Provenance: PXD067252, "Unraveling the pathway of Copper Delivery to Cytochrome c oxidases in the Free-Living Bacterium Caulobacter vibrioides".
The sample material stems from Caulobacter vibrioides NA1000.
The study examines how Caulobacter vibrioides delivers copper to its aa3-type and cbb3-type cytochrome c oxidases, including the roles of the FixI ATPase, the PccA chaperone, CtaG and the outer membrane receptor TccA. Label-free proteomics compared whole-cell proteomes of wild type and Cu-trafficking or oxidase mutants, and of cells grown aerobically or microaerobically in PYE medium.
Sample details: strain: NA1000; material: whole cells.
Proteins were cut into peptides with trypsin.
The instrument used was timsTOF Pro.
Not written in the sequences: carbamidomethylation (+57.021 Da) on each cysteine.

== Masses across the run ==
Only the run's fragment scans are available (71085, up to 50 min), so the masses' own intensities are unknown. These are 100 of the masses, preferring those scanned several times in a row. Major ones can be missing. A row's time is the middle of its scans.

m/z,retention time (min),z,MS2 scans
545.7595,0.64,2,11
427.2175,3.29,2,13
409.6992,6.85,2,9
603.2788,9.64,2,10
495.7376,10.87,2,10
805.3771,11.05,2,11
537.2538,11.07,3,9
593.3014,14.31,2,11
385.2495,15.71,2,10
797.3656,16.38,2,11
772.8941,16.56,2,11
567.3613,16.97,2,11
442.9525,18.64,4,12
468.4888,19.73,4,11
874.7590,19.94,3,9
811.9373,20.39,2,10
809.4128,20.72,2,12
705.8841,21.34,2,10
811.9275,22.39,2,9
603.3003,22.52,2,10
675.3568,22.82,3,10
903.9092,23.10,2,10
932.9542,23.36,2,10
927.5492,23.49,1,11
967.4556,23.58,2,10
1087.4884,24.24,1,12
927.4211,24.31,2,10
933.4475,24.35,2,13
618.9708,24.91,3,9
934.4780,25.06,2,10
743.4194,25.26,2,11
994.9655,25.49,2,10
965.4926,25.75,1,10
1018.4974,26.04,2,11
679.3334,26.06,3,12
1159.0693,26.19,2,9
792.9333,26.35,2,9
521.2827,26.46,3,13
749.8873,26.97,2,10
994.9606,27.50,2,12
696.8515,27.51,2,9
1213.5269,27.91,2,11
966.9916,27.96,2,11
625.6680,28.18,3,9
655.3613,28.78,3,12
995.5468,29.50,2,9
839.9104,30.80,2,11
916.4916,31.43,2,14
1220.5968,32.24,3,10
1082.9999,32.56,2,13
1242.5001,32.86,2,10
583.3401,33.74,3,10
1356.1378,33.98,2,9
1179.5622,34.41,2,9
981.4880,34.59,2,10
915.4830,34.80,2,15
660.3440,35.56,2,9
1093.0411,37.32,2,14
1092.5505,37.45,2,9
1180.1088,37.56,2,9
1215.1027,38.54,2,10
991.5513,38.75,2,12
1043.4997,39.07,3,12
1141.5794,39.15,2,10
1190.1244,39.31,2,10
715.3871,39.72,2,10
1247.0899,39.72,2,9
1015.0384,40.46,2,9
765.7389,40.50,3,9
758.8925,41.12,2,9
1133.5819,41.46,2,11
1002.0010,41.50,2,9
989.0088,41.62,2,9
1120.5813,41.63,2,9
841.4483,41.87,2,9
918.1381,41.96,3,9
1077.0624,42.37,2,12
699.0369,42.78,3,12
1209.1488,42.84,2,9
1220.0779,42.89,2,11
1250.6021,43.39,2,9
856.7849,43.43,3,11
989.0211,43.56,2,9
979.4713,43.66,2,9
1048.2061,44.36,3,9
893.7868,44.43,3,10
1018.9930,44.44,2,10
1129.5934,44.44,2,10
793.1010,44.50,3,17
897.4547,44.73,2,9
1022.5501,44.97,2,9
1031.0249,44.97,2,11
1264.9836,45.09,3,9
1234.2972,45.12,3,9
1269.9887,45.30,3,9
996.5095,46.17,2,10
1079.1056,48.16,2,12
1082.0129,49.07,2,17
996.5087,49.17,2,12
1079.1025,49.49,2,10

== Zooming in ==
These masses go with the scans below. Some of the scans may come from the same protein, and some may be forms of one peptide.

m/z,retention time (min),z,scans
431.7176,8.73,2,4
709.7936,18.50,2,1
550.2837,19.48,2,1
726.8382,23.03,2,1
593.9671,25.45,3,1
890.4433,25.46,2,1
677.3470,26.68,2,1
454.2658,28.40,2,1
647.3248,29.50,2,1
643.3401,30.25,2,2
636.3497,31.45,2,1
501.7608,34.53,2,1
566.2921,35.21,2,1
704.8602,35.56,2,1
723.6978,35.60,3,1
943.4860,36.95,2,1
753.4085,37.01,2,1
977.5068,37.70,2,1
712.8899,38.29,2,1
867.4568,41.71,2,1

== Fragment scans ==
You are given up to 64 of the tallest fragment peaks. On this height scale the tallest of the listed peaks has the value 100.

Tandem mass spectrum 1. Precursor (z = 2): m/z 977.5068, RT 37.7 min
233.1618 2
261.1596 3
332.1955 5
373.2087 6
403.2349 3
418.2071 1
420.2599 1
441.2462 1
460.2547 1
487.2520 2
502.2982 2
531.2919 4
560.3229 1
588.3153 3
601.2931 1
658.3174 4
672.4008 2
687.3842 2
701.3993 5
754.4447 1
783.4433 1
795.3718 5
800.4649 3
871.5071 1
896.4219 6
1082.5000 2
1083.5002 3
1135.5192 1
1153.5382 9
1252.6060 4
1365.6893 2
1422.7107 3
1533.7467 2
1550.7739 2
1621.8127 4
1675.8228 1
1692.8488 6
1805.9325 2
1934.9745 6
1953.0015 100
Suggested sequence: none found
Seems to contain ions of: FLAAQGLVAWTHGNNPEK, 2+, precursor 977.00. Ions: 261.1596 [b2], 332.1955 [b3], 373.2087 [y3], 403.2349 [b4], 487.2520 [y4], 531.2919 [b5], 588.3153 [b6], 601.2931 [y5], 658.3174 [y6], 701.3993 [b7], 795.3718 [y7], 800.4649 [b8], 871.5071 [b9], 896.4219 [y8], 1082.5000 [y9], 1153.5382 [y10], 1252.6060 [y11], 1365.6893 [y12], 1422.7107 [y13], 1550.7739 [y14], 1621.8127 [y15], 1692.8488 [y16], 1805.9325 [y17]

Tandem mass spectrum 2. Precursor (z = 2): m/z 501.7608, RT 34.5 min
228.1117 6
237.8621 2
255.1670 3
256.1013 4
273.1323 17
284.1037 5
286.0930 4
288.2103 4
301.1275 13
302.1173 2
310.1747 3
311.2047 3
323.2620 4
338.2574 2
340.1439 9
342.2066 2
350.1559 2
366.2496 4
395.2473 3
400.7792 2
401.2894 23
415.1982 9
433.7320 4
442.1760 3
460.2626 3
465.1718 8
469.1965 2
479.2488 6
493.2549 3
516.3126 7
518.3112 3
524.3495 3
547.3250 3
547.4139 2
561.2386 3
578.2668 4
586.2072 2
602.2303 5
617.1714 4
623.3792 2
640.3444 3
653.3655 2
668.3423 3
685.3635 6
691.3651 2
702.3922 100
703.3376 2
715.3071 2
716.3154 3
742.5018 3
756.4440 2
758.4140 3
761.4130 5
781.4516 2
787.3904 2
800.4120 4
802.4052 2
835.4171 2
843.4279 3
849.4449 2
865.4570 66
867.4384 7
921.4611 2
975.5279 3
Suggested sequence: HYWDLIR (confidence 99%)
Source protein: Melibiose carrier protein (CCNA_03125, A0A0H3CCC3)
Assigned peaks:
228.1117 6 unassigned
237.8621 2 unassigned
255.1670 3 unassigned
256.1013 4 unassigned
273.1323 17 a2
284.1037 5 unassigned
286.0930 4 unassigned
288.2103 4 unassigned
301.1275 13 b2
302.1173 2 unassigned
310.1747 3 unassigned
311.2047 3 unassigned
323.2620 4 unassigned
338.2574 2 unassigned
340.1439 9 unassigned
342.2066 2 unassigned
350.1559 2 unassigned
366.2496 4 unassigned
395.2473 3 unassigned
400.7792 2 unassigned
401.2894 23 y3
415.1982 9 WDL internal
433.7320 4 unassigned
442.1760 3 unassigned
460.2626 3 unassigned
465.1718 8 YWD internal
469.1965 2 b3-18
479.2488 6 unassigned
493.2549 3 prec-17^2
516.3126 7 y4
518.3112 3 unassigned
524.3495 3 unassigned
547.3250 3 unassigned
547.4139 2 unassigned
561.2386 3 unassigned
578.2668 4 unassigned
586.2072 2 unassigned
602.2303 5 b4
617.1714 4 unassigned
623.3792 2 unassigned
640.3444 3 unassigned
653.3655 2 unassigned
668.3423 3 unassigned
685.3635 6 y5-17
691.3651 2 unassigned
702.3922 100 y5
703.3376 2 unassigned
715.3071 2 b5
716.3154 3 unassigned
742.5018 3 unassigned
756.4440 2 unassigned
758.4140 3 unassigned
761.4130 5 unassigned
781.4516 2 unassigned
787.3904 2 unassigned
800.4120 4 unassigned
802.4052 2 unassigned
835.4171 2 unassigned
843.4279 3 unassigned
849.4449 2 unassigned
865.4570 66 y6
867.4384 7 unassigned
921.4611 2 unassigned
975.5279 3 unassigned

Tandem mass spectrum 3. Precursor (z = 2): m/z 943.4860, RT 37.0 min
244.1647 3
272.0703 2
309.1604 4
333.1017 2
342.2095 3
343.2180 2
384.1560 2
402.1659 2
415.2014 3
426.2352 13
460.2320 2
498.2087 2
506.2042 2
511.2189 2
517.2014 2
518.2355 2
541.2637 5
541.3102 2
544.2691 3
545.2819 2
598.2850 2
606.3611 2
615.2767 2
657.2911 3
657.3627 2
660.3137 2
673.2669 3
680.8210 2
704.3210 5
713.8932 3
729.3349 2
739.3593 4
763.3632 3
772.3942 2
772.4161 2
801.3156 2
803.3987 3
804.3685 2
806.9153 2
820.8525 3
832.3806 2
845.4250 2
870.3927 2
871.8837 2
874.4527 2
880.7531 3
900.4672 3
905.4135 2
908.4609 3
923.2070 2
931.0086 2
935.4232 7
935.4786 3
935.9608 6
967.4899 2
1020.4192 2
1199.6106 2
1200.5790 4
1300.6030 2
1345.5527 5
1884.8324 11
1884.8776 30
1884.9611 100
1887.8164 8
Suggested sequence: APSAVDYGLIQGGLQGDPK (confidence 90%)
Source protein: Peptidyl-prolyl cis-trans isomerase (CCNA_01398, A0A0H3C6F6)
Assigned peaks:
244.1647 3 y2
272.0703 2 unassigned
309.1604 4 b4-18
333.1017 2 unassigned
342.2095 3 unassigned
343.2180 2 unassigned
384.1560 2 unassigned
402.1659 2 unassigned
415.2014 3 unassigned
426.2352 13 b5
460.2320 2 unassigned
498.2087 2 unassigned
506.2042 2 unassigned
511.2189 2 unassigned
517.2014 2 unassigned
518.2355 2 unassigned
541.2637 5 b6
541.3102 2 unassigned
544.2691 3 y5
545.2819 2 unassigned
598.2850 2 unassigned
606.3611 2 unassigned
615.2767 2 unassigned
657.2911 3 unassigned
657.3627 2 y6
660.3137 2 unassigned
673.2669 3 unassigned
680.8210 2 unassigned
704.3210 5 b7
713.8932 3 unassigned
729.3349 2 unassigned
739.3593 4 unassigned
763.3632 3 unassigned
772.3942 2 unassigned
772.4161 2 unassigned
801.3156 2 unassigned
803.3987 3 unassigned
804.3685 2 unassigned
806.9153 2 y16-18^2
820.8525 3 unassigned
832.3806 2 unassigned
845.4250 2 unassigned
870.3927 2 unassigned
871.8837 2 unassigned
874.4527 2 unassigned
880.7531 3 unassigned
900.4672 3 unassigned
905.4135 2 unassigned
908.4609 3 unassigned
923.2070 2 unassigned
931.0086 2 unassigned
935.4232 7 unassigned
935.4786 3 unassigned
935.9608 6 unassigned
967.4899 2 unassigned
1020.4192 2 unassigned
1199.6106 2 unassigned
1200.5790 4 unassigned
1300.6030 2 unassigned
1345.5527 5 unassigned
1884.8324 11 unassigned
1884.8776 30 unassigned
1884.9611 100 unassigned
1887.8164 8 unassigned

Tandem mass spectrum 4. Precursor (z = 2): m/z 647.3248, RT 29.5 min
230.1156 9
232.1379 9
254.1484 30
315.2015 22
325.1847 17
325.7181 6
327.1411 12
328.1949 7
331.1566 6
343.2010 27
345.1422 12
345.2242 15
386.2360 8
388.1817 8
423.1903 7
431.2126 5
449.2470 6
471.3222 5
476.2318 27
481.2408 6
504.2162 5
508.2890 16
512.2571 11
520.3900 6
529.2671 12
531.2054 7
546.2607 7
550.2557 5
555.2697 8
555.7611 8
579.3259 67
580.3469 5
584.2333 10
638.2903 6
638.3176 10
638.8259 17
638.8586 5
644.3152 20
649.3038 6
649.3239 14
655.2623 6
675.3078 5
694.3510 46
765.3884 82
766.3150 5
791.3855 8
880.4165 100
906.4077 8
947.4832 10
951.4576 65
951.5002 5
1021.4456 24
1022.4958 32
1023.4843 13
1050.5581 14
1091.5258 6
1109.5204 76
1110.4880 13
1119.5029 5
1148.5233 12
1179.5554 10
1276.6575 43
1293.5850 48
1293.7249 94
Suggested sequence: IASAADADAYLGR (confidence 99%)
Source protein: DUF885 domain-containing protein (CCNA_03148, A0A0H3CAV8)
Assigned peaks:
230.1156 9 ASA internal
232.1379 9 y2
254.1484 30 b3-18
315.2015 22 a4
325.1847 17 b4-18
325.7181 6 unassigned
327.1411 12 unassigned
328.1949 7 y3-17
331.1566 6 unassigned
343.2010 27 b4
345.1422 12 SAAD internal
345.2242 15 y3
386.2360 8 unassigned
388.1817 8 unassigned
423.1903 7 unassigned
431.2126 5 unassigned
449.2470 6 unassigned
471.3222 5 unassigned
476.2318 27 y9^2
481.2408 6 unassigned
504.2162 5 unassigned
508.2890 16 y4
512.2571 11 unassigned
520.3900 6 unassigned
529.2671 12 b6
531.2054 7 unassigned
546.2607 7 y11-18^2
550.2557 5 unassigned
555.2697 8 y11^2
555.7611 8 unassigned
579.3259 67 y5
580.3469 5 unassigned
584.2333 10 unassigned
638.2903 6 unassigned
638.3176 10 prec-18^2
638.8259 17 unassigned
638.8586 5 unassigned
644.3152 20 unassigned
649.3038 6 unassigned
649.3239 14 unassigned
655.2623 6 unassigned
675.3078 5 unassigned
694.3510 46 y6
765.3884 82 y7
766.3150 5 unassigned
791.3855 8 unassigned
880.4165 100 y8
906.4077 8 unassigned
947.4832 10 unassigned
951.4576 65 y9
951.5002 5 unassigned
1021.4456 24 unassigned
1022.4958 32 y10
1023.4843 13 unassigned
1050.5581 14 unassigned
1091.5258 6 y11-18
1109.5204 76 y11
1110.4880 13 unassigned
1119.5029 5 unassigned
1148.5233 12 unassigned
1179.5554 10 unassigned
1276.6575 43 unassigned
1293.5850 48 unassigned
1293.7249 94 unassigned

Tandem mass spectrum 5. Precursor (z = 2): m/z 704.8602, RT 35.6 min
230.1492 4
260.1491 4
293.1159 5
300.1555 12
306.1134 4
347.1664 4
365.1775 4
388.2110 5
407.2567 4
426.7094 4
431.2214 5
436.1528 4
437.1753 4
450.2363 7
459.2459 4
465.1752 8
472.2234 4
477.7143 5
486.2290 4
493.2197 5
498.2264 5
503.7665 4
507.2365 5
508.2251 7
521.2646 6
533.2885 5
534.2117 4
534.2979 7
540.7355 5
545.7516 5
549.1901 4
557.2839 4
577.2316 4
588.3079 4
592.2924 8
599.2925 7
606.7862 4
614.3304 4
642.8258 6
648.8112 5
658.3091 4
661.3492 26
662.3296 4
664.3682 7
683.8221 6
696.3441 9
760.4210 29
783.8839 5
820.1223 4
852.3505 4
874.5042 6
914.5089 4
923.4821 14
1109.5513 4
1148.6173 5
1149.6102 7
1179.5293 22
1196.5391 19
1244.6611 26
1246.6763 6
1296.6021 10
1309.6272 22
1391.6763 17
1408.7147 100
Suggested sequence: LADWYVQSEGLK (confidence 90%)
Source protein: Acyl-CoA dehydrogenase (CCNA_02563, A0A0H3C9E8)
Assigned peaks:
230.1492 4 unassigned
260.1491 4 unassigned
293.1159 5 unassigned
300.1555 12 b3
306.1134 4 unassigned
347.1664 4 unassigned
365.1775 4 unassigned
388.2110 5 unassigned
407.2567 4 unassigned
426.7094 4 unassigned
431.2214 5 unassigned
436.1528 4 unassigned
437.1753 4 unassigned
450.2363 7 unassigned
459.2459 4 unassigned
465.1752 8 unassigned
472.2234 4 unassigned
477.7143 5 unassigned
486.2290 4 b4
493.2197 5 unassigned
498.2264 5 unassigned
503.7665 4 unassigned
507.2365 5 unassigned
508.2251 7 unassigned
521.2646 6 unassigned
533.2885 5 y5
534.2117 4 unassigned
534.2979 7 unassigned
540.7355 5 unassigned
545.7516 5 unassigned
549.1901 4 unassigned
557.2839 4 unassigned
577.2316 4 unassigned
588.3079 4 unassigned
592.2924 8 unassigned
599.2925 7 unassigned
606.7862 4 unassigned
614.3304 4 unassigned
642.8258 6 unassigned
648.8112 5 unassigned
658.3091 4 unassigned
661.3492 26 y6
662.3296 4 unassigned
664.3682 7 unassigned
683.8221 6 unassigned
696.3441 9 prec-17^2
760.4210 29 y7
783.8839 5 unassigned
820.1223 4 unassigned
852.3505 4 unassigned
874.5042 6 unassigned
914.5089 4 unassigned
923.4821 14 y8
1109.5513 4 y9
1148.6173 5 unassigned
1149.6102 7 unassigned
1179.5293 22 unassigned
1196.5391 19 unassigned
1244.6611 26 unassigned
1246.6763 6 unassigned
1296.6021 10 unassigned
1309.6272 22 unassigned
1391.6763 17 unassigned
1408.7147 100 prec

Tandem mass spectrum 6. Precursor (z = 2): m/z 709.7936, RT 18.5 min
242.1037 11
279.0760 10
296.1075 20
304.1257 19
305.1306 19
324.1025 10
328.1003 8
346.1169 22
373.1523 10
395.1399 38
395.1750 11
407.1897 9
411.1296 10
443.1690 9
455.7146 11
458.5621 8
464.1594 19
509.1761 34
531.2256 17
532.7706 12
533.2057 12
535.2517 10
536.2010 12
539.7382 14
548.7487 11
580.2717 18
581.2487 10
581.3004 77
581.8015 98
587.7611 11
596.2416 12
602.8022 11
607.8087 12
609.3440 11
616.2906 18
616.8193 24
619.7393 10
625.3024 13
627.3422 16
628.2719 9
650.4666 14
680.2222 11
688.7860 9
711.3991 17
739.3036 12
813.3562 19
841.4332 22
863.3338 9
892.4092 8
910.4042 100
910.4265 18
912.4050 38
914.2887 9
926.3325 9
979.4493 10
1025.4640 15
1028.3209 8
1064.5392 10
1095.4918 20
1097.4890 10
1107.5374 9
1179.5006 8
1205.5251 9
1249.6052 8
Suggested sequence: YCANPGQACSYK (confidence 90%)
Source protein: DUF885 domain-containing protein (CCNA_03148, A0A0H3CAV8)
Assigned peaks:
242.1037 11 unassigned
279.0760 10 unassigned
296.1075 20 a2
304.1257 19 unassigned
305.1306 19 unassigned
324.1025 10 b2
328.1003 8 unassigned
346.1169 22 CAN internal
373.1523 10 unassigned
395.1399 38 b3
395.1750 11 unassigned
407.1897 9 y7^2
411.1296 10 unassigned
443.1690 9 CANP internal
455.7146 11 y8^2
458.5621 8 unassigned
464.1594 19 unassigned
509.1761 34 b4
531.2256 17 unassigned
532.7706 12 unassigned
533.2057 12 unassigned
535.2517 10 unassigned
536.2010 12 unassigned
539.7382 14 y10-17^2
548.7487 11 unassigned
580.2717 18 unassigned
581.2487 10 unassigned
581.3004 77 unassigned
581.8015 98 unassigned
587.7611 11 unassigned
596.2416 12 unassigned
602.8022 11 unassigned
607.8087 12 unassigned
609.3440 11 unassigned
616.2906 18 unassigned
616.8193 24 unassigned
619.7393 10 y11-17^2
625.3024 13 unassigned
627.3422 16 unassigned
628.2719 9 y5
650.4666 14 unassigned
680.2222 11 unassigned
688.7860 9 unassigned
711.3991 17 unassigned
739.3036 12 y6-17
813.3562 19 y7
841.4332 22 unassigned
863.3338 9 unassigned
892.4092 8 y8-18
910.4042 100 y8
910.4265 18 unassigned
912.4050 38 unassigned
914.2887 9 unassigned
926.3325 9 unassigned
979.4493 10 unassigned
1025.4640 15 unassigned
1028.3209 8 unassigned
1064.5392 10 unassigned
1095.4918 20 y10
1097.4890 10 unassigned
1107.5374 9 unassigned
1179.5006 8 unassigned
1205.5251 9 unassigned
1249.6052 8 unassigned

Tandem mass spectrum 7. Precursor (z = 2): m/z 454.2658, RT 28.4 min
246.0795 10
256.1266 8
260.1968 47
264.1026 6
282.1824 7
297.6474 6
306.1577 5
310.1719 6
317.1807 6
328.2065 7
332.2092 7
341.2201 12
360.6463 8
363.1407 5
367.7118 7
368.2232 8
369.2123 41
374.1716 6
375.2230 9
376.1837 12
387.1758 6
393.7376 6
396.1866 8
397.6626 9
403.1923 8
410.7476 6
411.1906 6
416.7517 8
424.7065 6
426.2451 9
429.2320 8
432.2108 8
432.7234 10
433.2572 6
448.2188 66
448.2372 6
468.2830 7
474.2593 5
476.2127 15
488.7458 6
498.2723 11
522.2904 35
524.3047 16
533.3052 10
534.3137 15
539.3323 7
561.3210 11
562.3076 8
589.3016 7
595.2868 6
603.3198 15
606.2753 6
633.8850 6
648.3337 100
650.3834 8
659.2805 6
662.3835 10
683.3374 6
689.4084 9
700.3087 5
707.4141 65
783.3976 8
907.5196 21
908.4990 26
Suggested sequence: LGSKFDIK (confidence 98%)
Source protein: DUF885 domain-containing protein (CCNA_03148, A0A0H3CAV8)
Assigned peaks:
246.0795 10 unassigned
256.1266 8 unassigned
260.1968 47 y2
264.1026 6 unassigned
282.1824 7 unassigned
297.6474 6 unassigned
306.1577 5 unassigned
310.1719 6 unassigned
317.1807 6 y5-17^2
328.2065 7 unassigned
332.2092 7 unassigned
341.2201 12 unassigned
360.6463 8 unassigned
363.1407 5 unassigned
367.7118 7 unassigned
368.2232 8 unassigned
369.2123 41 y6^2
374.1716 6 unassigned
375.2230 9 y3
376.1837 12 FDI internal
387.1758 6 unassigned
393.7376 6 unassigned
396.1866 8 unassigned
397.6626 9 unassigned
403.1923 8 unassigned
410.7476 6 unassigned
411.1906 6 unassigned
416.7517 8 unassigned
424.7065 6 unassigned
426.2451 9 unassigned
429.2320 8 unassigned
432.2108 8 unassigned
432.7234 10 unassigned
433.2572 6 unassigned
448.2188 66 unassigned
448.2372 6 unassigned
468.2830 7 unassigned
474.2593 5 unassigned
476.2127 15 unassigned
488.7458 6 unassigned
498.2723 11 unassigned
522.2904 35 y4
524.3047 16 unassigned
533.3052 10 b5
534.3137 15 unassigned
539.3323 7 unassigned
561.3210 11 unassigned
562.3076 8 unassigned
589.3016 7 unassigned
595.2868 6 unassigned
603.3198 15 unassigned
606.2753 6 unassigned
633.8850 6 unassigned
648.3337 100 b6
650.3834 8 y5
659.2805 6 unassigned
662.3835 10 unassigned
683.3374 6 unassigned
689.4084 9 unassigned
700.3087 5 unassigned
707.4141 65 unassigned
783.3976 8 unassigned
907.5196 21 prec
908.4990 26 unassigned

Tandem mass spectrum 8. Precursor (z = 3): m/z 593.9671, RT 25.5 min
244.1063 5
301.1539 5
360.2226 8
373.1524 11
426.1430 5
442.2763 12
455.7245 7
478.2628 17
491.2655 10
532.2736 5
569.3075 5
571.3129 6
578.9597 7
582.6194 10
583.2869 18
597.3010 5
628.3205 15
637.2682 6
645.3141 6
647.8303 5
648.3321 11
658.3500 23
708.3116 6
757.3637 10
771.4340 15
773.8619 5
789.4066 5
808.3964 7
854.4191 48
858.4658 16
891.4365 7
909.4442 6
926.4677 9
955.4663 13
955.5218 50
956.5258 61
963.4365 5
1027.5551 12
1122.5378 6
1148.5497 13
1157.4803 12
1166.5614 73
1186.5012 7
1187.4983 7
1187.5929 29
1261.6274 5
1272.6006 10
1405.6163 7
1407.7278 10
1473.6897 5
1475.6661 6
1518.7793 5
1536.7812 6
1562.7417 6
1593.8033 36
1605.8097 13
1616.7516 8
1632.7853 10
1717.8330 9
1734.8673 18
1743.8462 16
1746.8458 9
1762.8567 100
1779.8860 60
Suggested sequence: WGELKPNTPEHMAAAK (confidence 99%)
Source protein: Acyl-CoA dehydrogenase (CCNA_02563, A0A0H3C9E8)
Assigned peaks:
244.1063 5 b2
301.1539 5 unassigned
360.2226 8 y4
373.1524 11 b3
426.1430 5 unassigned
442.2763 12 unassigned
455.7245 7 unassigned
478.2628 17 unassigned
491.2655 10 y5
532.2736 5 unassigned
569.3075 5 unassigned
571.3129 6 unassigned
578.9597 7 unassigned
582.6194 10 unassigned
583.2869 18 unassigned
597.3010 5 b5-17
628.3205 15 y6
637.2682 6 unassigned
645.3141 6 b11^2
647.8303 5 y12^2
648.3321 11 unassigned
658.3500 23 unassigned
708.3116 6 unassigned
757.3637 10 y7
771.4340 15 unassigned
773.8619 5 unassigned
789.4066 5 unassigned
808.3964 7 b7-17
854.4191 48 y8
858.4658 16 unassigned
891.4365 7 unassigned
909.4442 6 b8-17
926.4677 9 b8
955.4663 13 y9
955.5218 50 unassigned
956.5258 61 unassigned
963.4365 5 unassigned
1027.5551 12 unassigned
1122.5378 6 unassigned
1148.5497 13 y11-18
1157.4803 12 unassigned
1166.5614 73 y11
1186.5012 7 unassigned
1187.4983 7 unassigned
1187.5929 29 unassigned
1261.6274 5 unassigned
1272.6006 10 b11-17
1405.6163 7 unassigned
1407.7278 10 y13
1473.6897 5 b13-18
1475.6661 6 unassigned
1518.7793 5 y14-18
1536.7812 6 y14
1562.7417 6 b14
1593.8033 36 y15
1605.8097 13 unassigned
1616.7516 8 b15-17
1632.7853 10 unassigned
1717.8330 9 unassigned
1734.8673 18 unassigned
1743.8462 16 unassigned
1746.8458 9 unassigned
1762.8567 100 unassigned
1779.8860 60 prec
Probable second peptide in the scan: TGAPSLSEPVAR, 2+, precursor 592.82. Ions: 442.2763 [y4], 658.3500 [y6], 771.4340 [y7], 858.4658 [y8], 955.5218 [y9]

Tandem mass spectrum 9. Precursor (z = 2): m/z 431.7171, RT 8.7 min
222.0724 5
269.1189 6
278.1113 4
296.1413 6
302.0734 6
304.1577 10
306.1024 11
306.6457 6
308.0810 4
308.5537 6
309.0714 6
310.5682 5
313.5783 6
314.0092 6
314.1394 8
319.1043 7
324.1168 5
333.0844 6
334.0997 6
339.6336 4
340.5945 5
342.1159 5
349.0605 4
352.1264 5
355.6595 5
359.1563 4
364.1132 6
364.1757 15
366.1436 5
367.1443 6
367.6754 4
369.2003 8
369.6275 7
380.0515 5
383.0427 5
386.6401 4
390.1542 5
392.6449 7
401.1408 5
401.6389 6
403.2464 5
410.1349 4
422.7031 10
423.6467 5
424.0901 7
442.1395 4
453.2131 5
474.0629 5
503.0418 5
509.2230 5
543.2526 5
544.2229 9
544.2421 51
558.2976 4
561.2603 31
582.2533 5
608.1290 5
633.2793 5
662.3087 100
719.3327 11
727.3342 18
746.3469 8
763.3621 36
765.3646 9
Suggested sequence: VTTQEER (confidence 95%)
Source protein: Flagellar M-ring protein (fliF, Q04954)
Assigned peaks:
222.0724 5 unassigned
269.1189 6 unassigned
278.1113 4 unassigned
296.1413 6 unassigned
302.0734 6 unassigned
304.1577 10 y2
306.1024 11 unassigned
306.6457 6 unassigned
308.0810 4 unassigned
308.5537 6 unassigned
309.0714 6 unassigned
310.5682 5 unassigned
313.5783 6 unassigned
314.0092 6 unassigned
314.1394 8 unassigned
319.1043 7 unassigned
324.1168 5 unassigned
333.0844 6 unassigned
334.0997 6 unassigned
339.6336 4 unassigned
340.5945 5 unassigned
342.1159 5 unassigned
349.0605 4 unassigned
352.1264 5 unassigned
355.6595 5 unassigned
359.1563 4 TQE internal
364.1132 6 unassigned
364.1757 15 unassigned
366.1436 5 unassigned
367.1443 6 unassigned
367.6754 4 unassigned
369.2003 8 unassigned
369.6275 7 unassigned
380.0515 5 unassigned
383.0427 5 unassigned
386.6401 4 unassigned
390.1542 5 unassigned
392.6449 7 unassigned
401.1408 5 unassigned
401.6389 6 unassigned
403.2464 5 unassigned
410.1349 4 unassigned
422.7031 10 unassigned
423.6467 5 unassigned
424.0901 7 unassigned
442.1395 4 unassigned
453.2131 5 unassigned
474.0629 5 unassigned
503.0418 5 unassigned
509.2230 5 unassigned
543.2526 5 y4-18
544.2229 9 unassigned
544.2421 51 y4-17
558.2976 4 unassigned
561.2603 31 y4
582.2533 5 unassigned
608.1290 5 unassigned
633.2793 5 unassigned
662.3087 100 y5
719.3327 11 unassigned
727.3342 18 unassigned
746.3469 8 unassigned
763.3621 36 y6
765.3646 9 unassigned

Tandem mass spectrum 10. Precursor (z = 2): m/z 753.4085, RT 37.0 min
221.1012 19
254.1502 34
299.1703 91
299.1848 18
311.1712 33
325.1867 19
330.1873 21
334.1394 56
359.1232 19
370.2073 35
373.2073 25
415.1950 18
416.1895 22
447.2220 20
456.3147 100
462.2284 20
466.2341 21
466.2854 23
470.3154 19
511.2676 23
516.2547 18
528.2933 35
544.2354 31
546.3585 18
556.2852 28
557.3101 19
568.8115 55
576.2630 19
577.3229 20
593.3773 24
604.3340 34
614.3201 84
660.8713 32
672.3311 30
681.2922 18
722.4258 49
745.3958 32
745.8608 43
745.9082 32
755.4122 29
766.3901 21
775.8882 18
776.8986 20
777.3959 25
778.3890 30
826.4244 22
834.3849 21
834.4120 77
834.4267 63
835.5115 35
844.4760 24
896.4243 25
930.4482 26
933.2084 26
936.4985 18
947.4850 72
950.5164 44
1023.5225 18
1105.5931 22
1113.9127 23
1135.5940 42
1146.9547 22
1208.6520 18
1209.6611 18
Suggested sequence: ANLAWDIEHPIVK (confidence 99%)
Source protein: TonB-dependent receptor (CCNA_00598, A0A0H3C5U6)
Assigned peaks:
221.1012 19 unassigned
254.1502 34 unassigned
299.1703 91 b3
299.1848 18 unassigned
311.1712 33 unassigned
325.1867 19 unassigned
330.1873 21 unassigned
334.1394 56 unassigned
359.1232 19 unassigned
370.2073 35 b4
373.2073 25 unassigned
415.1950 18 WDI internal
416.1895 22 unassigned
447.2220 20 unassigned
456.3147 100 y4
462.2284 20 unassigned
466.2341 21 unassigned
466.2854 23 unassigned
470.3154 19 unassigned
511.2676 23 unassigned
516.2547 18 unassigned
528.2933 35 a5
544.2354 31 unassigned
546.3585 18 unassigned
556.2852 28 b5
557.3101 19 unassigned
568.8115 55 y9^2
576.2630 19 unassigned
577.3229 20 unassigned
593.3773 24 y5
604.3340 34 y10^2
614.3201 84 unassigned
660.8713 32 y11^2
672.3311 30 unassigned
681.2922 18 unassigned
722.4258 49 y6
745.3958 32 unassigned
745.8608 43 unassigned
745.9082 32 unassigned
755.4122 29 unassigned
766.3901 21 b7-18
775.8882 18 unassigned
776.8986 20 unassigned
777.3959 25 unassigned
778.3890 30 unassigned
826.4244 22 unassigned
834.3849 21 unassigned
834.4120 77 unassigned
834.4267 63 unassigned
835.5115 35 y7
844.4760 24 unassigned
896.4243 25 b8-17
930.4482 26 unassigned
933.2084 26 unassigned
936.4985 18 unassigned
947.4850 72 unassigned
950.5164 44 y8
1023.5225 18 unassigned
1105.5931 22 unassigned
1113.9127 23 unassigned
1135.5940 42 unassigned
1146.9547 22 unassigned
1208.6520 18 unassigned
1209.6611 18 unassigned

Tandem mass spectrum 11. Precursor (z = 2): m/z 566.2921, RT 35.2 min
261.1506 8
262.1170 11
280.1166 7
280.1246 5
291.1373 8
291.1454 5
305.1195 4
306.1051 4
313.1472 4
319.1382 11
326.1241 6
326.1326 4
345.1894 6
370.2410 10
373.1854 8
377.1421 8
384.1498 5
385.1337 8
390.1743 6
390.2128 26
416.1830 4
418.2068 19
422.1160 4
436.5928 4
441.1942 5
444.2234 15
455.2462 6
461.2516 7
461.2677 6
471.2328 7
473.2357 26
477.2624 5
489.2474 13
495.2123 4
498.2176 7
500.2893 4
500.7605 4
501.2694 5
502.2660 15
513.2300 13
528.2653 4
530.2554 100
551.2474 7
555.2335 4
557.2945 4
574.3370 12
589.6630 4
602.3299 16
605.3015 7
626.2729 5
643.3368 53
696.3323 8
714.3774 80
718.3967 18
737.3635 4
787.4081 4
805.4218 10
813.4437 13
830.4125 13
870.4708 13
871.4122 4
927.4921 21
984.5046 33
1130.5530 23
Suggested sequence: FGGGVALGPDNK (confidence 99%)
Source protein: Beta-barrel assembly machine (BAM) protein BamB (bamB, A0A0H3C8T6)
Assigned peaks:
261.1506 8 y2
262.1170 11 b3
280.1166 7 unassigned
280.1246 5 unassigned
291.1373 8 unassigned
291.1454 5 a4
305.1195 4 unassigned
306.1051 4 unassigned
313.1472 4 unassigned
319.1382 11 b4
326.1241 6 unassigned
326.1326 4 unassigned
345.1894 6 unassigned
370.2410 10 unassigned
373.1854 8 unassigned
377.1421 8 unassigned
384.1498 5 GPDN internal
385.1337 8 unassigned
390.1743 6 unassigned
390.2128 26 a5
416.1830 4 unassigned
418.2068 19 b5
422.1160 4 unassigned
436.5928 4 unassigned
441.1942 5 unassigned
444.2234 15 unassigned
455.2462 6 y10-18^2
461.2516 7 a6
461.2677 6 unassigned
471.2328 7 b6-18
473.2357 26 y4
477.2624 5 unassigned
489.2474 13 b6
495.2123 4 unassigned
498.2176 7 unassigned
500.2893 4 unassigned
500.7605 4 unassigned
501.2694 5 unassigned
502.2660 15 unassigned
513.2300 13 y5-17
528.2653 4 unassigned
530.2554 100 y5
551.2474 7 unassigned
555.2335 4 unassigned
557.2945 4 prec-18^2
574.3370 12 a7
589.6630 4 unassigned
602.3299 16 b7
605.3015 7 unassigned
626.2729 5 unassigned
643.3368 53 y6
696.3323 8 unassigned
714.3774 80 y7
718.3967 18 unassigned
737.3635 4 unassigned
787.4081 4 unassigned
805.4218 10 unassigned
813.4437 13 y8
830.4125 13 unassigned
870.4708 13 y9
871.4122 4 unassigned
927.4921 21 y10
984.5046 33 y11
1130.5530 23 unassigned

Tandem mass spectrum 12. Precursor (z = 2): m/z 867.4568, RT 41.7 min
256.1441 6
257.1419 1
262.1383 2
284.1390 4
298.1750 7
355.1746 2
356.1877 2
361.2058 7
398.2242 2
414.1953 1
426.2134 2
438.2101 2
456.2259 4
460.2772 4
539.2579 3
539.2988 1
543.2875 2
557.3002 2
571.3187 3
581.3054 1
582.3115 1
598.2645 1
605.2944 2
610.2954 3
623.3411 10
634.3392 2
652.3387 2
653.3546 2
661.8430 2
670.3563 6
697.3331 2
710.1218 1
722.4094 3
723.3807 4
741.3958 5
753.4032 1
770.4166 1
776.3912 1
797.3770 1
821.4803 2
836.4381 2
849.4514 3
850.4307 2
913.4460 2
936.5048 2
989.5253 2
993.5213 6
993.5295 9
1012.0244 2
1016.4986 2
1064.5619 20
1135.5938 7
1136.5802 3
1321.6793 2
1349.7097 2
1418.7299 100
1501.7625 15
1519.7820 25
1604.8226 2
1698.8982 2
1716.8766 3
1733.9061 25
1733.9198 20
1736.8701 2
Suggested sequence: ITTPWAAGDVVYVVDK (confidence 99%)
Source protein: Beta-barrel assembly machine (BAM) protein BamB (bamB, A0A0H3C8T6)
Assigned peaks:
256.1441 6 PW-28 internal
257.1419 1 unassigned
262.1383 2 y2
284.1390 4 PW internal
298.1750 7 b3-18
355.1746 2 PWA internal
356.1877 2 unassigned
361.2058 7 y3
398.2242 2 unassigned
414.1953 1 unassigned
426.2134 2 PWAA internal
438.2101 2 unassigned
456.2259 4 TPWA internal
460.2772 4 y4
539.2579 3 unassigned
539.2988 1 unassigned
543.2875 2 unassigned
557.3002 2 unassigned
571.3187 3 unassigned
581.3054 1 b5-18
582.3115 1 unassigned
598.2645 1 PWAAGD internal
605.2944 2 unassigned
610.2954 3 unassigned
623.3411 10 y5
634.3392 2 unassigned
652.3387 2 b6-18
653.3546 2 unassigned
661.8430 2 unassigned
670.3563 6 b6
697.3331 2 unassigned
710.1218 1 unassigned
722.4094 3 y6
723.3807 4 b7-18
741.3958 5 b7
753.4032 1 unassigned
770.4166 1 unassigned
776.3912 1 unassigned
797.3770 1 unassigned
821.4803 2 y7
836.4381 2 unassigned
849.4514 3 unassigned
850.4307 2 unassigned
913.4460 2 b9
936.5048 2 y8
989.5253 2 unassigned
993.5213 6 y9
993.5295 9 unassigned
1012.0244 2 unassigned
1016.4986 2 unassigned
1064.5619 20 y10
1135.5938 7 y11
1136.5802 3 unassigned
1321.6793 2 y12
1349.7097 2 unassigned
1418.7299 100 y13
1501.7625 15 y14-18
1519.7820 25 y14
1604.8226 2 unassigned
1698.8982 2 unassigned
1716.8766 3 unassigned
1733.9061 25 prec
1733.9198 20 unassigned
1736.8701 2 unassigned

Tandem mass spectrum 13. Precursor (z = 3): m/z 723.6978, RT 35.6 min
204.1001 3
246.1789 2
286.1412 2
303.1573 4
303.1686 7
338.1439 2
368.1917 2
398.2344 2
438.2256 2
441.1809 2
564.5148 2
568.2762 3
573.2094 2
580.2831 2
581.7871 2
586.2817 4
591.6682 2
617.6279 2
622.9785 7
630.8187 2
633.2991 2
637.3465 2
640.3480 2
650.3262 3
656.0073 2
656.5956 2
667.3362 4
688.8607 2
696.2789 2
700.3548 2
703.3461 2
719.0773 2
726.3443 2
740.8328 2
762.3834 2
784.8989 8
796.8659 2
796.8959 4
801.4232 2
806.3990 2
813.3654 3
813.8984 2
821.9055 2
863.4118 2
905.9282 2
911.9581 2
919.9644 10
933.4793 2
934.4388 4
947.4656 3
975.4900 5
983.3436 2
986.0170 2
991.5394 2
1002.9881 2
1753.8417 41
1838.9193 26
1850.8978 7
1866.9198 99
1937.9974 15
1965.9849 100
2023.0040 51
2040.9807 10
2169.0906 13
Suggested sequence: no confident match

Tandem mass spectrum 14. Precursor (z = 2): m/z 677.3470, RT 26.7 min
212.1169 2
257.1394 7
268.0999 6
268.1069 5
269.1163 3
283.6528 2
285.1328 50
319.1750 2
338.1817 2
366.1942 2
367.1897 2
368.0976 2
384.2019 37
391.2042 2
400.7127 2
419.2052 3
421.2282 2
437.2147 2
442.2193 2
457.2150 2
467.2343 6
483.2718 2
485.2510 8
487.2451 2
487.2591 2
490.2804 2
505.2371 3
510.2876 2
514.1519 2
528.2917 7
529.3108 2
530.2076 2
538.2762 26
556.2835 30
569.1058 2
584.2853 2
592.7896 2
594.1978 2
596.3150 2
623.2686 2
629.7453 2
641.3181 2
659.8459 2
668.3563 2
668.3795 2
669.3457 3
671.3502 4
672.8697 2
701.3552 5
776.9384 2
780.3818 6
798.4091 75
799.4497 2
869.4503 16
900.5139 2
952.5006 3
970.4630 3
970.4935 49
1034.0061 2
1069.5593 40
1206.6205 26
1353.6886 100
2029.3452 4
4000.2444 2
Suggested sequence: FHVTAPPVASGDR (confidence 99%)
Source protein: Beta-barrel assembly machine (BAM) protein BamB (bamB, A0A0H3C8T6)
Assigned peaks:
212.1169 2 unassigned
257.1394 7 a2
268.0999 6 unassigned
268.1069 5 unassigned
269.1163 3 unassigned
283.6528 2 unassigned
285.1328 50 b2
319.1750 2 unassigned
338.1817 2 HVT internal
366.1942 2 b3-18
367.1897 2 unassigned
368.0976 2 unassigned
384.2019 37 b3
391.2042 2 unassigned
400.7127 2 unassigned
419.2052 3 unassigned
421.2282 2 unassigned
437.2147 2 unassigned
442.2193 2 unassigned
457.2150 2 unassigned
467.2343 6 b4-18
483.2718 2 unassigned
485.2510 8 b4
487.2451 2 unassigned
487.2591 2 unassigned
490.2804 2 unassigned
505.2371 3 y5
510.2876 2 unassigned
514.1519 2 unassigned
528.2917 7 a5
529.3108 2 unassigned
530.2076 2 unassigned
538.2762 26 b5-18
556.2835 30 b5
569.1058 2 unassigned
584.2853 2 unassigned
592.7896 2 unassigned
594.1978 2 unassigned
596.3150 2 unassigned
623.2686 2 unassigned
629.7453 2 unassigned
641.3181 2 unassigned
659.8459 2 unassigned
668.3563 2 unassigned
668.3795 2 unassigned
669.3457 3 unassigned
671.3502 4 unassigned
672.8697 2 unassigned
701.3552 5 y7
776.9384 2 unassigned
780.3818 6 unassigned
798.4091 75 y8
799.4497 2 unassigned
869.4503 16 y9
900.5139 2 unassigned
952.5006 3 unassigned
970.4630 3 unassigned
970.4935 49 y10
1034.0061 2 unassigned
1069.5593 40 y11
1206.6205 26 y12
1353.6886 100 prec
2029.3452 4 unassigned
4000.2444 2 unassigned

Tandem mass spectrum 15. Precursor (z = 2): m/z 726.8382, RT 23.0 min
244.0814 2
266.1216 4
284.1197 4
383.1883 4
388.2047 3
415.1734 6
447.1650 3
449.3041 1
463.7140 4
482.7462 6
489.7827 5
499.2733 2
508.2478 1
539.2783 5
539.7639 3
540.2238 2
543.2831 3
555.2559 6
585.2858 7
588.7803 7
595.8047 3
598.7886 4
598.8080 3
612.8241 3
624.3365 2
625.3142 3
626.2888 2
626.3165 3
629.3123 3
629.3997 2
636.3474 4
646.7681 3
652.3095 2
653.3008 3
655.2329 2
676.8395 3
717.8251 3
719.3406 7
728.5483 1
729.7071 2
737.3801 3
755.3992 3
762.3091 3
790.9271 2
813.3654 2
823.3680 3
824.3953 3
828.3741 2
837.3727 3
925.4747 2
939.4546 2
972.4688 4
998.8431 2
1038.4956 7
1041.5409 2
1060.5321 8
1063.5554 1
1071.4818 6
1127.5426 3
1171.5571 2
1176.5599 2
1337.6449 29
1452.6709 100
Suggested sequence: DPAVECRPIHQM (confidence 98%)
Source protein: Acyl-CoA dehydrogenase (CCNA_02563, A0A0H3C9E8)
Assigned peaks:
244.0814 2 unassigned
266.1216 4 unassigned
284.1197 4 b3
383.1883 4 b4
388.2047 3 unassigned
415.1734 6 y3
447.1650 3 unassigned
449.3041 1 unassigned
463.7140 4 unassigned
482.7462 6 unassigned
489.7827 5 unassigned
499.2733 2 unassigned
508.2478 1 unassigned
539.2783 5 unassigned
539.7639 3 unassigned
540.2238 2 unassigned
543.2831 3 unassigned
555.2559 6 unassigned
585.2858 7 y9^2
588.7803 7 unassigned
595.8047 3 unassigned
598.7886 4 unassigned
598.8080 3 unassigned
612.8241 3 unassigned
624.3365 2 unassigned
625.3142 3 y5
626.2888 2 unassigned
626.3165 3 unassigned
629.3123 3 unassigned
629.3997 2 unassigned
636.3474 4 unassigned
646.7681 3 unassigned
652.3095 2 b11^2
653.3008 3 unassigned
655.2329 2 unassigned
676.8395 3 unassigned
717.8251 3 prec-18^2
719.3406 7 unassigned
728.5483 1 unassigned
729.7071 2 unassigned
737.3801 3 unassigned
755.3992 3 unassigned
762.3091 3 unassigned
790.9271 2 unassigned
813.3654 2 unassigned
823.3680 3 unassigned
824.3953 3 unassigned
828.3741 2 b7
837.3727 3 unassigned
925.4747 2 unassigned
939.4546 2 unassigned
972.4688 4 unassigned
998.8431 2 unassigned
1038.4956 7 b9
1041.5409 2 unassigned
1060.5321 8 unassigned
1063.5554 1 unassigned
1071.4818 6 unassigned
1127.5426 3 unassigned
1171.5571 2 unassigned
1176.5599 2 unassigned
1337.6449 29 y11
1452.6709 100 prec

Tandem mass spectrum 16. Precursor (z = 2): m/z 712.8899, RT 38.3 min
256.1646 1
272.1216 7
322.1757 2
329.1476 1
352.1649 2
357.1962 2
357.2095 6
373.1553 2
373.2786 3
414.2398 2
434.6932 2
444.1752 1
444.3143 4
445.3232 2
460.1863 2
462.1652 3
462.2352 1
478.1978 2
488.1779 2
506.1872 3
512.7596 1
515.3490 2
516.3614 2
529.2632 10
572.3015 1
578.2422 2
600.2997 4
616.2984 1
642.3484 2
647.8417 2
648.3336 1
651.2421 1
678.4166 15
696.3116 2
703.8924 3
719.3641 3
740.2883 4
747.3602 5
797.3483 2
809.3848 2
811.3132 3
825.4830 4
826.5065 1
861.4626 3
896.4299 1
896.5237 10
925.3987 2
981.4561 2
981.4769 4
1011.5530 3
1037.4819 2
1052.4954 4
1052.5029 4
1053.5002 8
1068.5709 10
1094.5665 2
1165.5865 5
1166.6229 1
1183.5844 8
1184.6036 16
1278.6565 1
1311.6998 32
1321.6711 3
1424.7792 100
Suggested sequence: LKDGDAFYAALLK (confidence 99%)
Source protein: DUF885 domain-containing protein (CCNA_03148, A0A0H3CAV8)
Assigned peaks:
256.1646 1 AAL internal
272.1216 7 unassigned
322.1757 2 unassigned
329.1476 1 unassigned
352.1649 2 unassigned
357.1962 2 unassigned
357.2095 6 b3
373.1553 2 unassigned
373.2786 3 y3
414.2398 2 b4
434.6932 2 unassigned
444.1752 1 unassigned
444.3143 4 y4
445.3232 2 unassigned
460.1863 2 unassigned
462.1652 3 unassigned
462.2352 1 unassigned
478.1978 2 unassigned
488.1779 2 unassigned
506.1872 3 unassigned
512.7596 1 unassigned
515.3490 2 y5
516.3614 2 unassigned
529.2632 10 b5
572.3015 1 a6
578.2422 2 unassigned
600.2997 4 b6
616.2984 1 unassigned
642.3484 2 unassigned
647.8417 2 y12-17^2
648.3336 1 unassigned
651.2421 1 unassigned
678.4166 15 y6
696.3116 2 unassigned
703.8924 3 prec-18^2
719.3641 3 unassigned
740.2883 4 unassigned
747.3602 5 b7
797.3483 2 unassigned
809.3848 2 unassigned
811.3132 3 unassigned
825.4830 4 y7
826.5065 1 unassigned
861.4626 3 unassigned
896.4299 1 unassigned
896.5237 10 y8
925.3987 2 unassigned
981.4561 2 unassigned
981.4769 4 b9
1011.5530 3 y9
1037.4819 2 unassigned
1052.4954 4 unassigned
1052.5029 4 b10
1053.5002 8 unassigned
1068.5709 10 y10
1094.5665 2 unassigned
1165.5865 5 b11
1166.6229 1 unassigned
1183.5844 8 y11
1184.6036 16 unassigned
1278.6565 1 b12
1311.6998 32 y12
1321.6711 3 unassigned
1424.7792 100 prec

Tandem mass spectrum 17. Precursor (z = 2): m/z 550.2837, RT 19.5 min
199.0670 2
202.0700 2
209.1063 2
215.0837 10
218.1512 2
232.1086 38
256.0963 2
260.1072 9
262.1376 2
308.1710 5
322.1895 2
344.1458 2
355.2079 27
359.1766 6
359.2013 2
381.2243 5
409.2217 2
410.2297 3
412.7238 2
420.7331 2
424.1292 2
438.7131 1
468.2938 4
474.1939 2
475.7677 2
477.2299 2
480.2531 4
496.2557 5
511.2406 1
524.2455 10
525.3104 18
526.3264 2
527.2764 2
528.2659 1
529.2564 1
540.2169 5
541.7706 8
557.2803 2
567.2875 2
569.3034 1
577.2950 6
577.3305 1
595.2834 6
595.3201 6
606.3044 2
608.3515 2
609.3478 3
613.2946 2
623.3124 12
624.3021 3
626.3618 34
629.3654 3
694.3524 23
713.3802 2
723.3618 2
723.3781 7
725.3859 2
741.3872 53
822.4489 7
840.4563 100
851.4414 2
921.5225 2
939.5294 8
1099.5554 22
Suggested sequence: CVVDTGIHAK (confidence 99%)
Source protein: DUF885 domain-containing protein (CCNA_03148, A0A0H3CAV8)
Assigned peaks:
199.0670 2 unassigned
202.0700 2 unassigned
209.1063 2 unassigned
215.0837 10 unassigned
218.1512 2 y2
232.1086 38 a2
256.0963 2 unassigned
260.1072 9 b2
262.1376 2 unassigned
308.1710 5 GIH internal
322.1895 2 IHA internal
344.1458 2 unassigned
355.2079 27 y3
359.1766 6 b3
359.2013 2 unassigned
381.2243 5 unassigned
409.2217 2 TGIH internal
410.2297 3 unassigned
412.7238 2 unassigned
420.7331 2 y8^2
424.1292 2 unassigned
438.7131 1 unassigned
468.2938 4 y4
474.1939 2 b4
475.7677 2 unassigned
477.2299 2 b9^2
480.2531 4 unassigned
496.2557 5 unassigned
511.2406 1 unassigned
524.2455 10 unassigned
525.3104 18 y5
526.3264 2 unassigned
527.2764 2 unassigned
528.2659 1 unassigned
529.2564 1 unassigned
540.2169 5 unassigned
541.7706 8 prec-17^2
557.2803 2 unassigned
567.2875 2 unassigned
569.3034 1 unassigned
577.2950 6 unassigned
577.3305 1 unassigned
595.2834 6 unassigned
595.3201 6 unassigned
606.3044 2 unassigned
608.3515 2 y6-18
609.3478 3 unassigned
613.2946 2 unassigned
623.3124 12 unassigned
624.3021 3 unassigned
626.3618 34 y6
629.3654 3 unassigned
694.3524 23 unassigned
713.3802 2 unassigned
723.3618 2 unassigned
723.3781 7 y7-18
725.3859 2 unassigned
741.3872 53 y7
822.4489 7 y8-18
840.4563 100 y8
851.4414 2 unassigned
921.5225 2 y9-18
939.5294 8 y9
1099.5554 22 prec

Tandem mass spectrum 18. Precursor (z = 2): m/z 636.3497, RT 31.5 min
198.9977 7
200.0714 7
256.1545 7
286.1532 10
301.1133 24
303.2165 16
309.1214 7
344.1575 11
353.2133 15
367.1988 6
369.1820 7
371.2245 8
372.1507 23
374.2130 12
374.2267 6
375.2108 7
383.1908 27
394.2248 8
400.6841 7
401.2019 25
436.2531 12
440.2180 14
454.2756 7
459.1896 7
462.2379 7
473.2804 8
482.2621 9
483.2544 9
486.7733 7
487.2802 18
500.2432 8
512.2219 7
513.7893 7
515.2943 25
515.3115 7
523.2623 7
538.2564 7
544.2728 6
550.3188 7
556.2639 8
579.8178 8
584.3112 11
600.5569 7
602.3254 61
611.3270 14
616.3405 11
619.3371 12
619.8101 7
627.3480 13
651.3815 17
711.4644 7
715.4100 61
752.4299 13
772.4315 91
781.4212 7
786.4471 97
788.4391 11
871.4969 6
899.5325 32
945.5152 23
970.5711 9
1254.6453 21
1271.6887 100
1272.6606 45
Suggested sequence: unidentified
Seems to contain ions of: GDQALALEVAQR, 2+, precursor 635.84. Ions: 301.1133 [b3], 372.1507 [b4], 374.2130 [y3], 473.2804 [y4], 602.3254 [y5], 715.4100 [y6], 786.4471 [y7], 899.5325 [y8], 970.5711 [y9]

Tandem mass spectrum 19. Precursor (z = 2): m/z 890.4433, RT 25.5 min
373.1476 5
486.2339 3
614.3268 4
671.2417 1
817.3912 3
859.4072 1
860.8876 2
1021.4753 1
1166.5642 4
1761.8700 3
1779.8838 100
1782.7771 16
Suggested sequence: WGELKPNTPEHMAAAK (confidence 90%)
Source protein: Acyl-CoA dehydrogenase (CCNA_02563, A0A0H3C9E8)
Assigned peaks:
373.1476 5 b3
486.2339 3 b4
614.3268 4 b5
671.2417 1 unassigned
817.3912 3 b15^2
859.4072 1 unassigned
860.8876 2 unassigned
1021.4753 1 unassigned
1166.5642 4 y11
1761.8700 3 unassigned
1779.8838 100 prec
1782.7771 16 unassigned

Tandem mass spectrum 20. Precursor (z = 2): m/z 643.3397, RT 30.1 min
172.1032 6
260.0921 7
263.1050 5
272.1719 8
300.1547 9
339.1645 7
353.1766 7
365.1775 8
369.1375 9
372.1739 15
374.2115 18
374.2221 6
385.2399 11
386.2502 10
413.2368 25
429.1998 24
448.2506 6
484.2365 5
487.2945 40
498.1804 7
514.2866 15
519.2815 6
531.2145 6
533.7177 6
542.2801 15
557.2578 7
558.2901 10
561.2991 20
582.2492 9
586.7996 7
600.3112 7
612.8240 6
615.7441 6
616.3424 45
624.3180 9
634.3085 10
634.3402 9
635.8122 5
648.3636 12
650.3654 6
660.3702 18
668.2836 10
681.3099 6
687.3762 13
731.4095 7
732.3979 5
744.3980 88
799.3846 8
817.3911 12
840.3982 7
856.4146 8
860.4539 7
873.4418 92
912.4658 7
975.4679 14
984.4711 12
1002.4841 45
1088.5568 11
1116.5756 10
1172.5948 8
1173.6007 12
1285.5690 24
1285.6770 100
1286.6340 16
Suggested sequence: LGLEEGAEIQAR (confidence 99%)
Source protein: DUF885 domain-containing protein (CCNA_03148, A0A0H3CAV8)
Assigned peaks:
172.1032 6 unassigned
260.0921 7 unassigned
263.1050 5 unassigned
272.1719 8 unassigned
300.1547 9 GLE internal
339.1645 7 unassigned
353.1766 7 unassigned
365.1775 8 unassigned
369.1375 9 unassigned
372.1739 15 LEE internal
374.2115 18 y3
374.2221 6 unassigned
385.2399 11 unassigned
386.2502 10 unassigned
413.2368 25 b4
429.1998 24 GLEE internal
448.2506 6 unassigned
484.2365 5 unassigned
487.2945 40 y4
498.1804 7 unassigned
514.2866 15 a5
519.2815 6 unassigned
531.2145 6 unassigned
533.7177 6 unassigned
542.2801 15 b5
557.2578 7 unassigned
558.2901 10 y10^2
561.2991 20 unassigned
582.2492 9 unassigned
586.7996 7 y11^2
600.3112 7 unassigned
612.8240 6 unassigned
615.7441 6 unassigned
616.3424 45 y5
624.3180 9 unassigned
634.3085 10 unassigned
634.3402 9 prec-18^2
635.8122 5 unassigned
648.3636 12 unassigned
650.3654 6 unassigned
660.3702 18 unassigned
668.2836 10 unassigned
681.3099 6 unassigned
687.3762 13 y6
731.4095 7 unassigned
732.3979 5 unassigned
744.3980 88 y7
799.3846 8 b8
817.3911 12 unassigned
840.3982 7 unassigned
856.4146 8 y8-17
860.4539 7 unassigned
873.4418 92 y8
912.4658 7 b9
975.4679 14 unassigned
984.4711 12 y9-18
1002.4841 45 y9
1088.5568 11 unassigned
1116.5756 10 unassigned
1172.5948 8 y11
1173.6007 12 unassigned
1285.5690 24 unassigned
1285.6770 100 prec
1286.6340 16 unassigned

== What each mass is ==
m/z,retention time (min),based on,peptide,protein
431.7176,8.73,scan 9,VTTQEER,fliF
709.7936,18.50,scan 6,YCANPGQACSYK,DUF885 domain-containing protein (A0A0H3CAV8)
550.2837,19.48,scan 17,CVVDTGIHAK,DUF885 domain-containing protein (A0A0H3CAV8)
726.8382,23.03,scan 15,DPAVECRPIHQM,Acyl-CoA dehydrogenase (A0A0H3C9E8)
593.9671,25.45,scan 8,WGELKPNTPEHMAAAK,Acyl-CoA dehydrogenase (A0A0H3C9E8)
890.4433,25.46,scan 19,WGELKPNTPEHMAAAK,Acyl-CoA dehydrogenase (A0A0H3C9E8)
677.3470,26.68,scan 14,FHVTAPPVASGDR,bamB
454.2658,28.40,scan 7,LGSKFDIK,DUF885 domain-containing protein (A0A0H3CAV8)
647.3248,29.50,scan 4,IASAADADAYLGR,DUF885 domain-containing protein (A0A0H3CAV8)
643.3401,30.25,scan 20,LGLEEGAEIQAR,DUF885 domain-containing protein (A0A0H3CAV8)
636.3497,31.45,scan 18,not assigned,-
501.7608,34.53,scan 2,HYWDLIR,Melibiose carrier protein (A0A0H3CCC3)
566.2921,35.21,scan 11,FGGGVALGPDNK,bamB
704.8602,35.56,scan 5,LADWYVQSEGLK,Acyl-CoA dehydrogenase (A0A0H3C9E8)
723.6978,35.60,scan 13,not assigned,-
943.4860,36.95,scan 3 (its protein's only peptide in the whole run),APSAVDYGLIQGGLQGDPK,Peptidyl-prolyl cis-trans isomerase (A0A0H3C6F6) (rests on one peptide)
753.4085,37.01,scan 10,ANLAWDIEHPIVK,TonB-dependent receptor (A0A0H3C5U6)
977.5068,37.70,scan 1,not assigned,-
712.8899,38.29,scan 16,LKDGDAFYAALLK,DUF885 domain-containing protein (A0A0H3CAV8)
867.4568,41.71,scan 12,ITTPWAAGDVVYVVDK,bamB

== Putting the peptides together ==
- Scans 4, 6, 7, 16, 17 and 20: 6 peptides of DUF885 domain-containing protein (CCNA_03148, A0A0H3CAV8). These scans cover residues 156-168, 271-283, 298-309, 498-507, 536-547 and 564-571 of its 597 residues.
- Scans 5, 8, 15 and 19: 3 peptides of Acyl-CoA dehydrogenase (CCNA_02563, A0A0H3C9E8). These scans cover residues 31-46, 197-208 and 286-297 of its 407 residues.
- Scans 11, 12 and 14: 3 peptides of Beta-barrel assembly machine (BAM) protein BamB (bamB, A0A0H3C8T6). These scans cover residues 118-130, 181-192 and 357-372 of its 476 residues.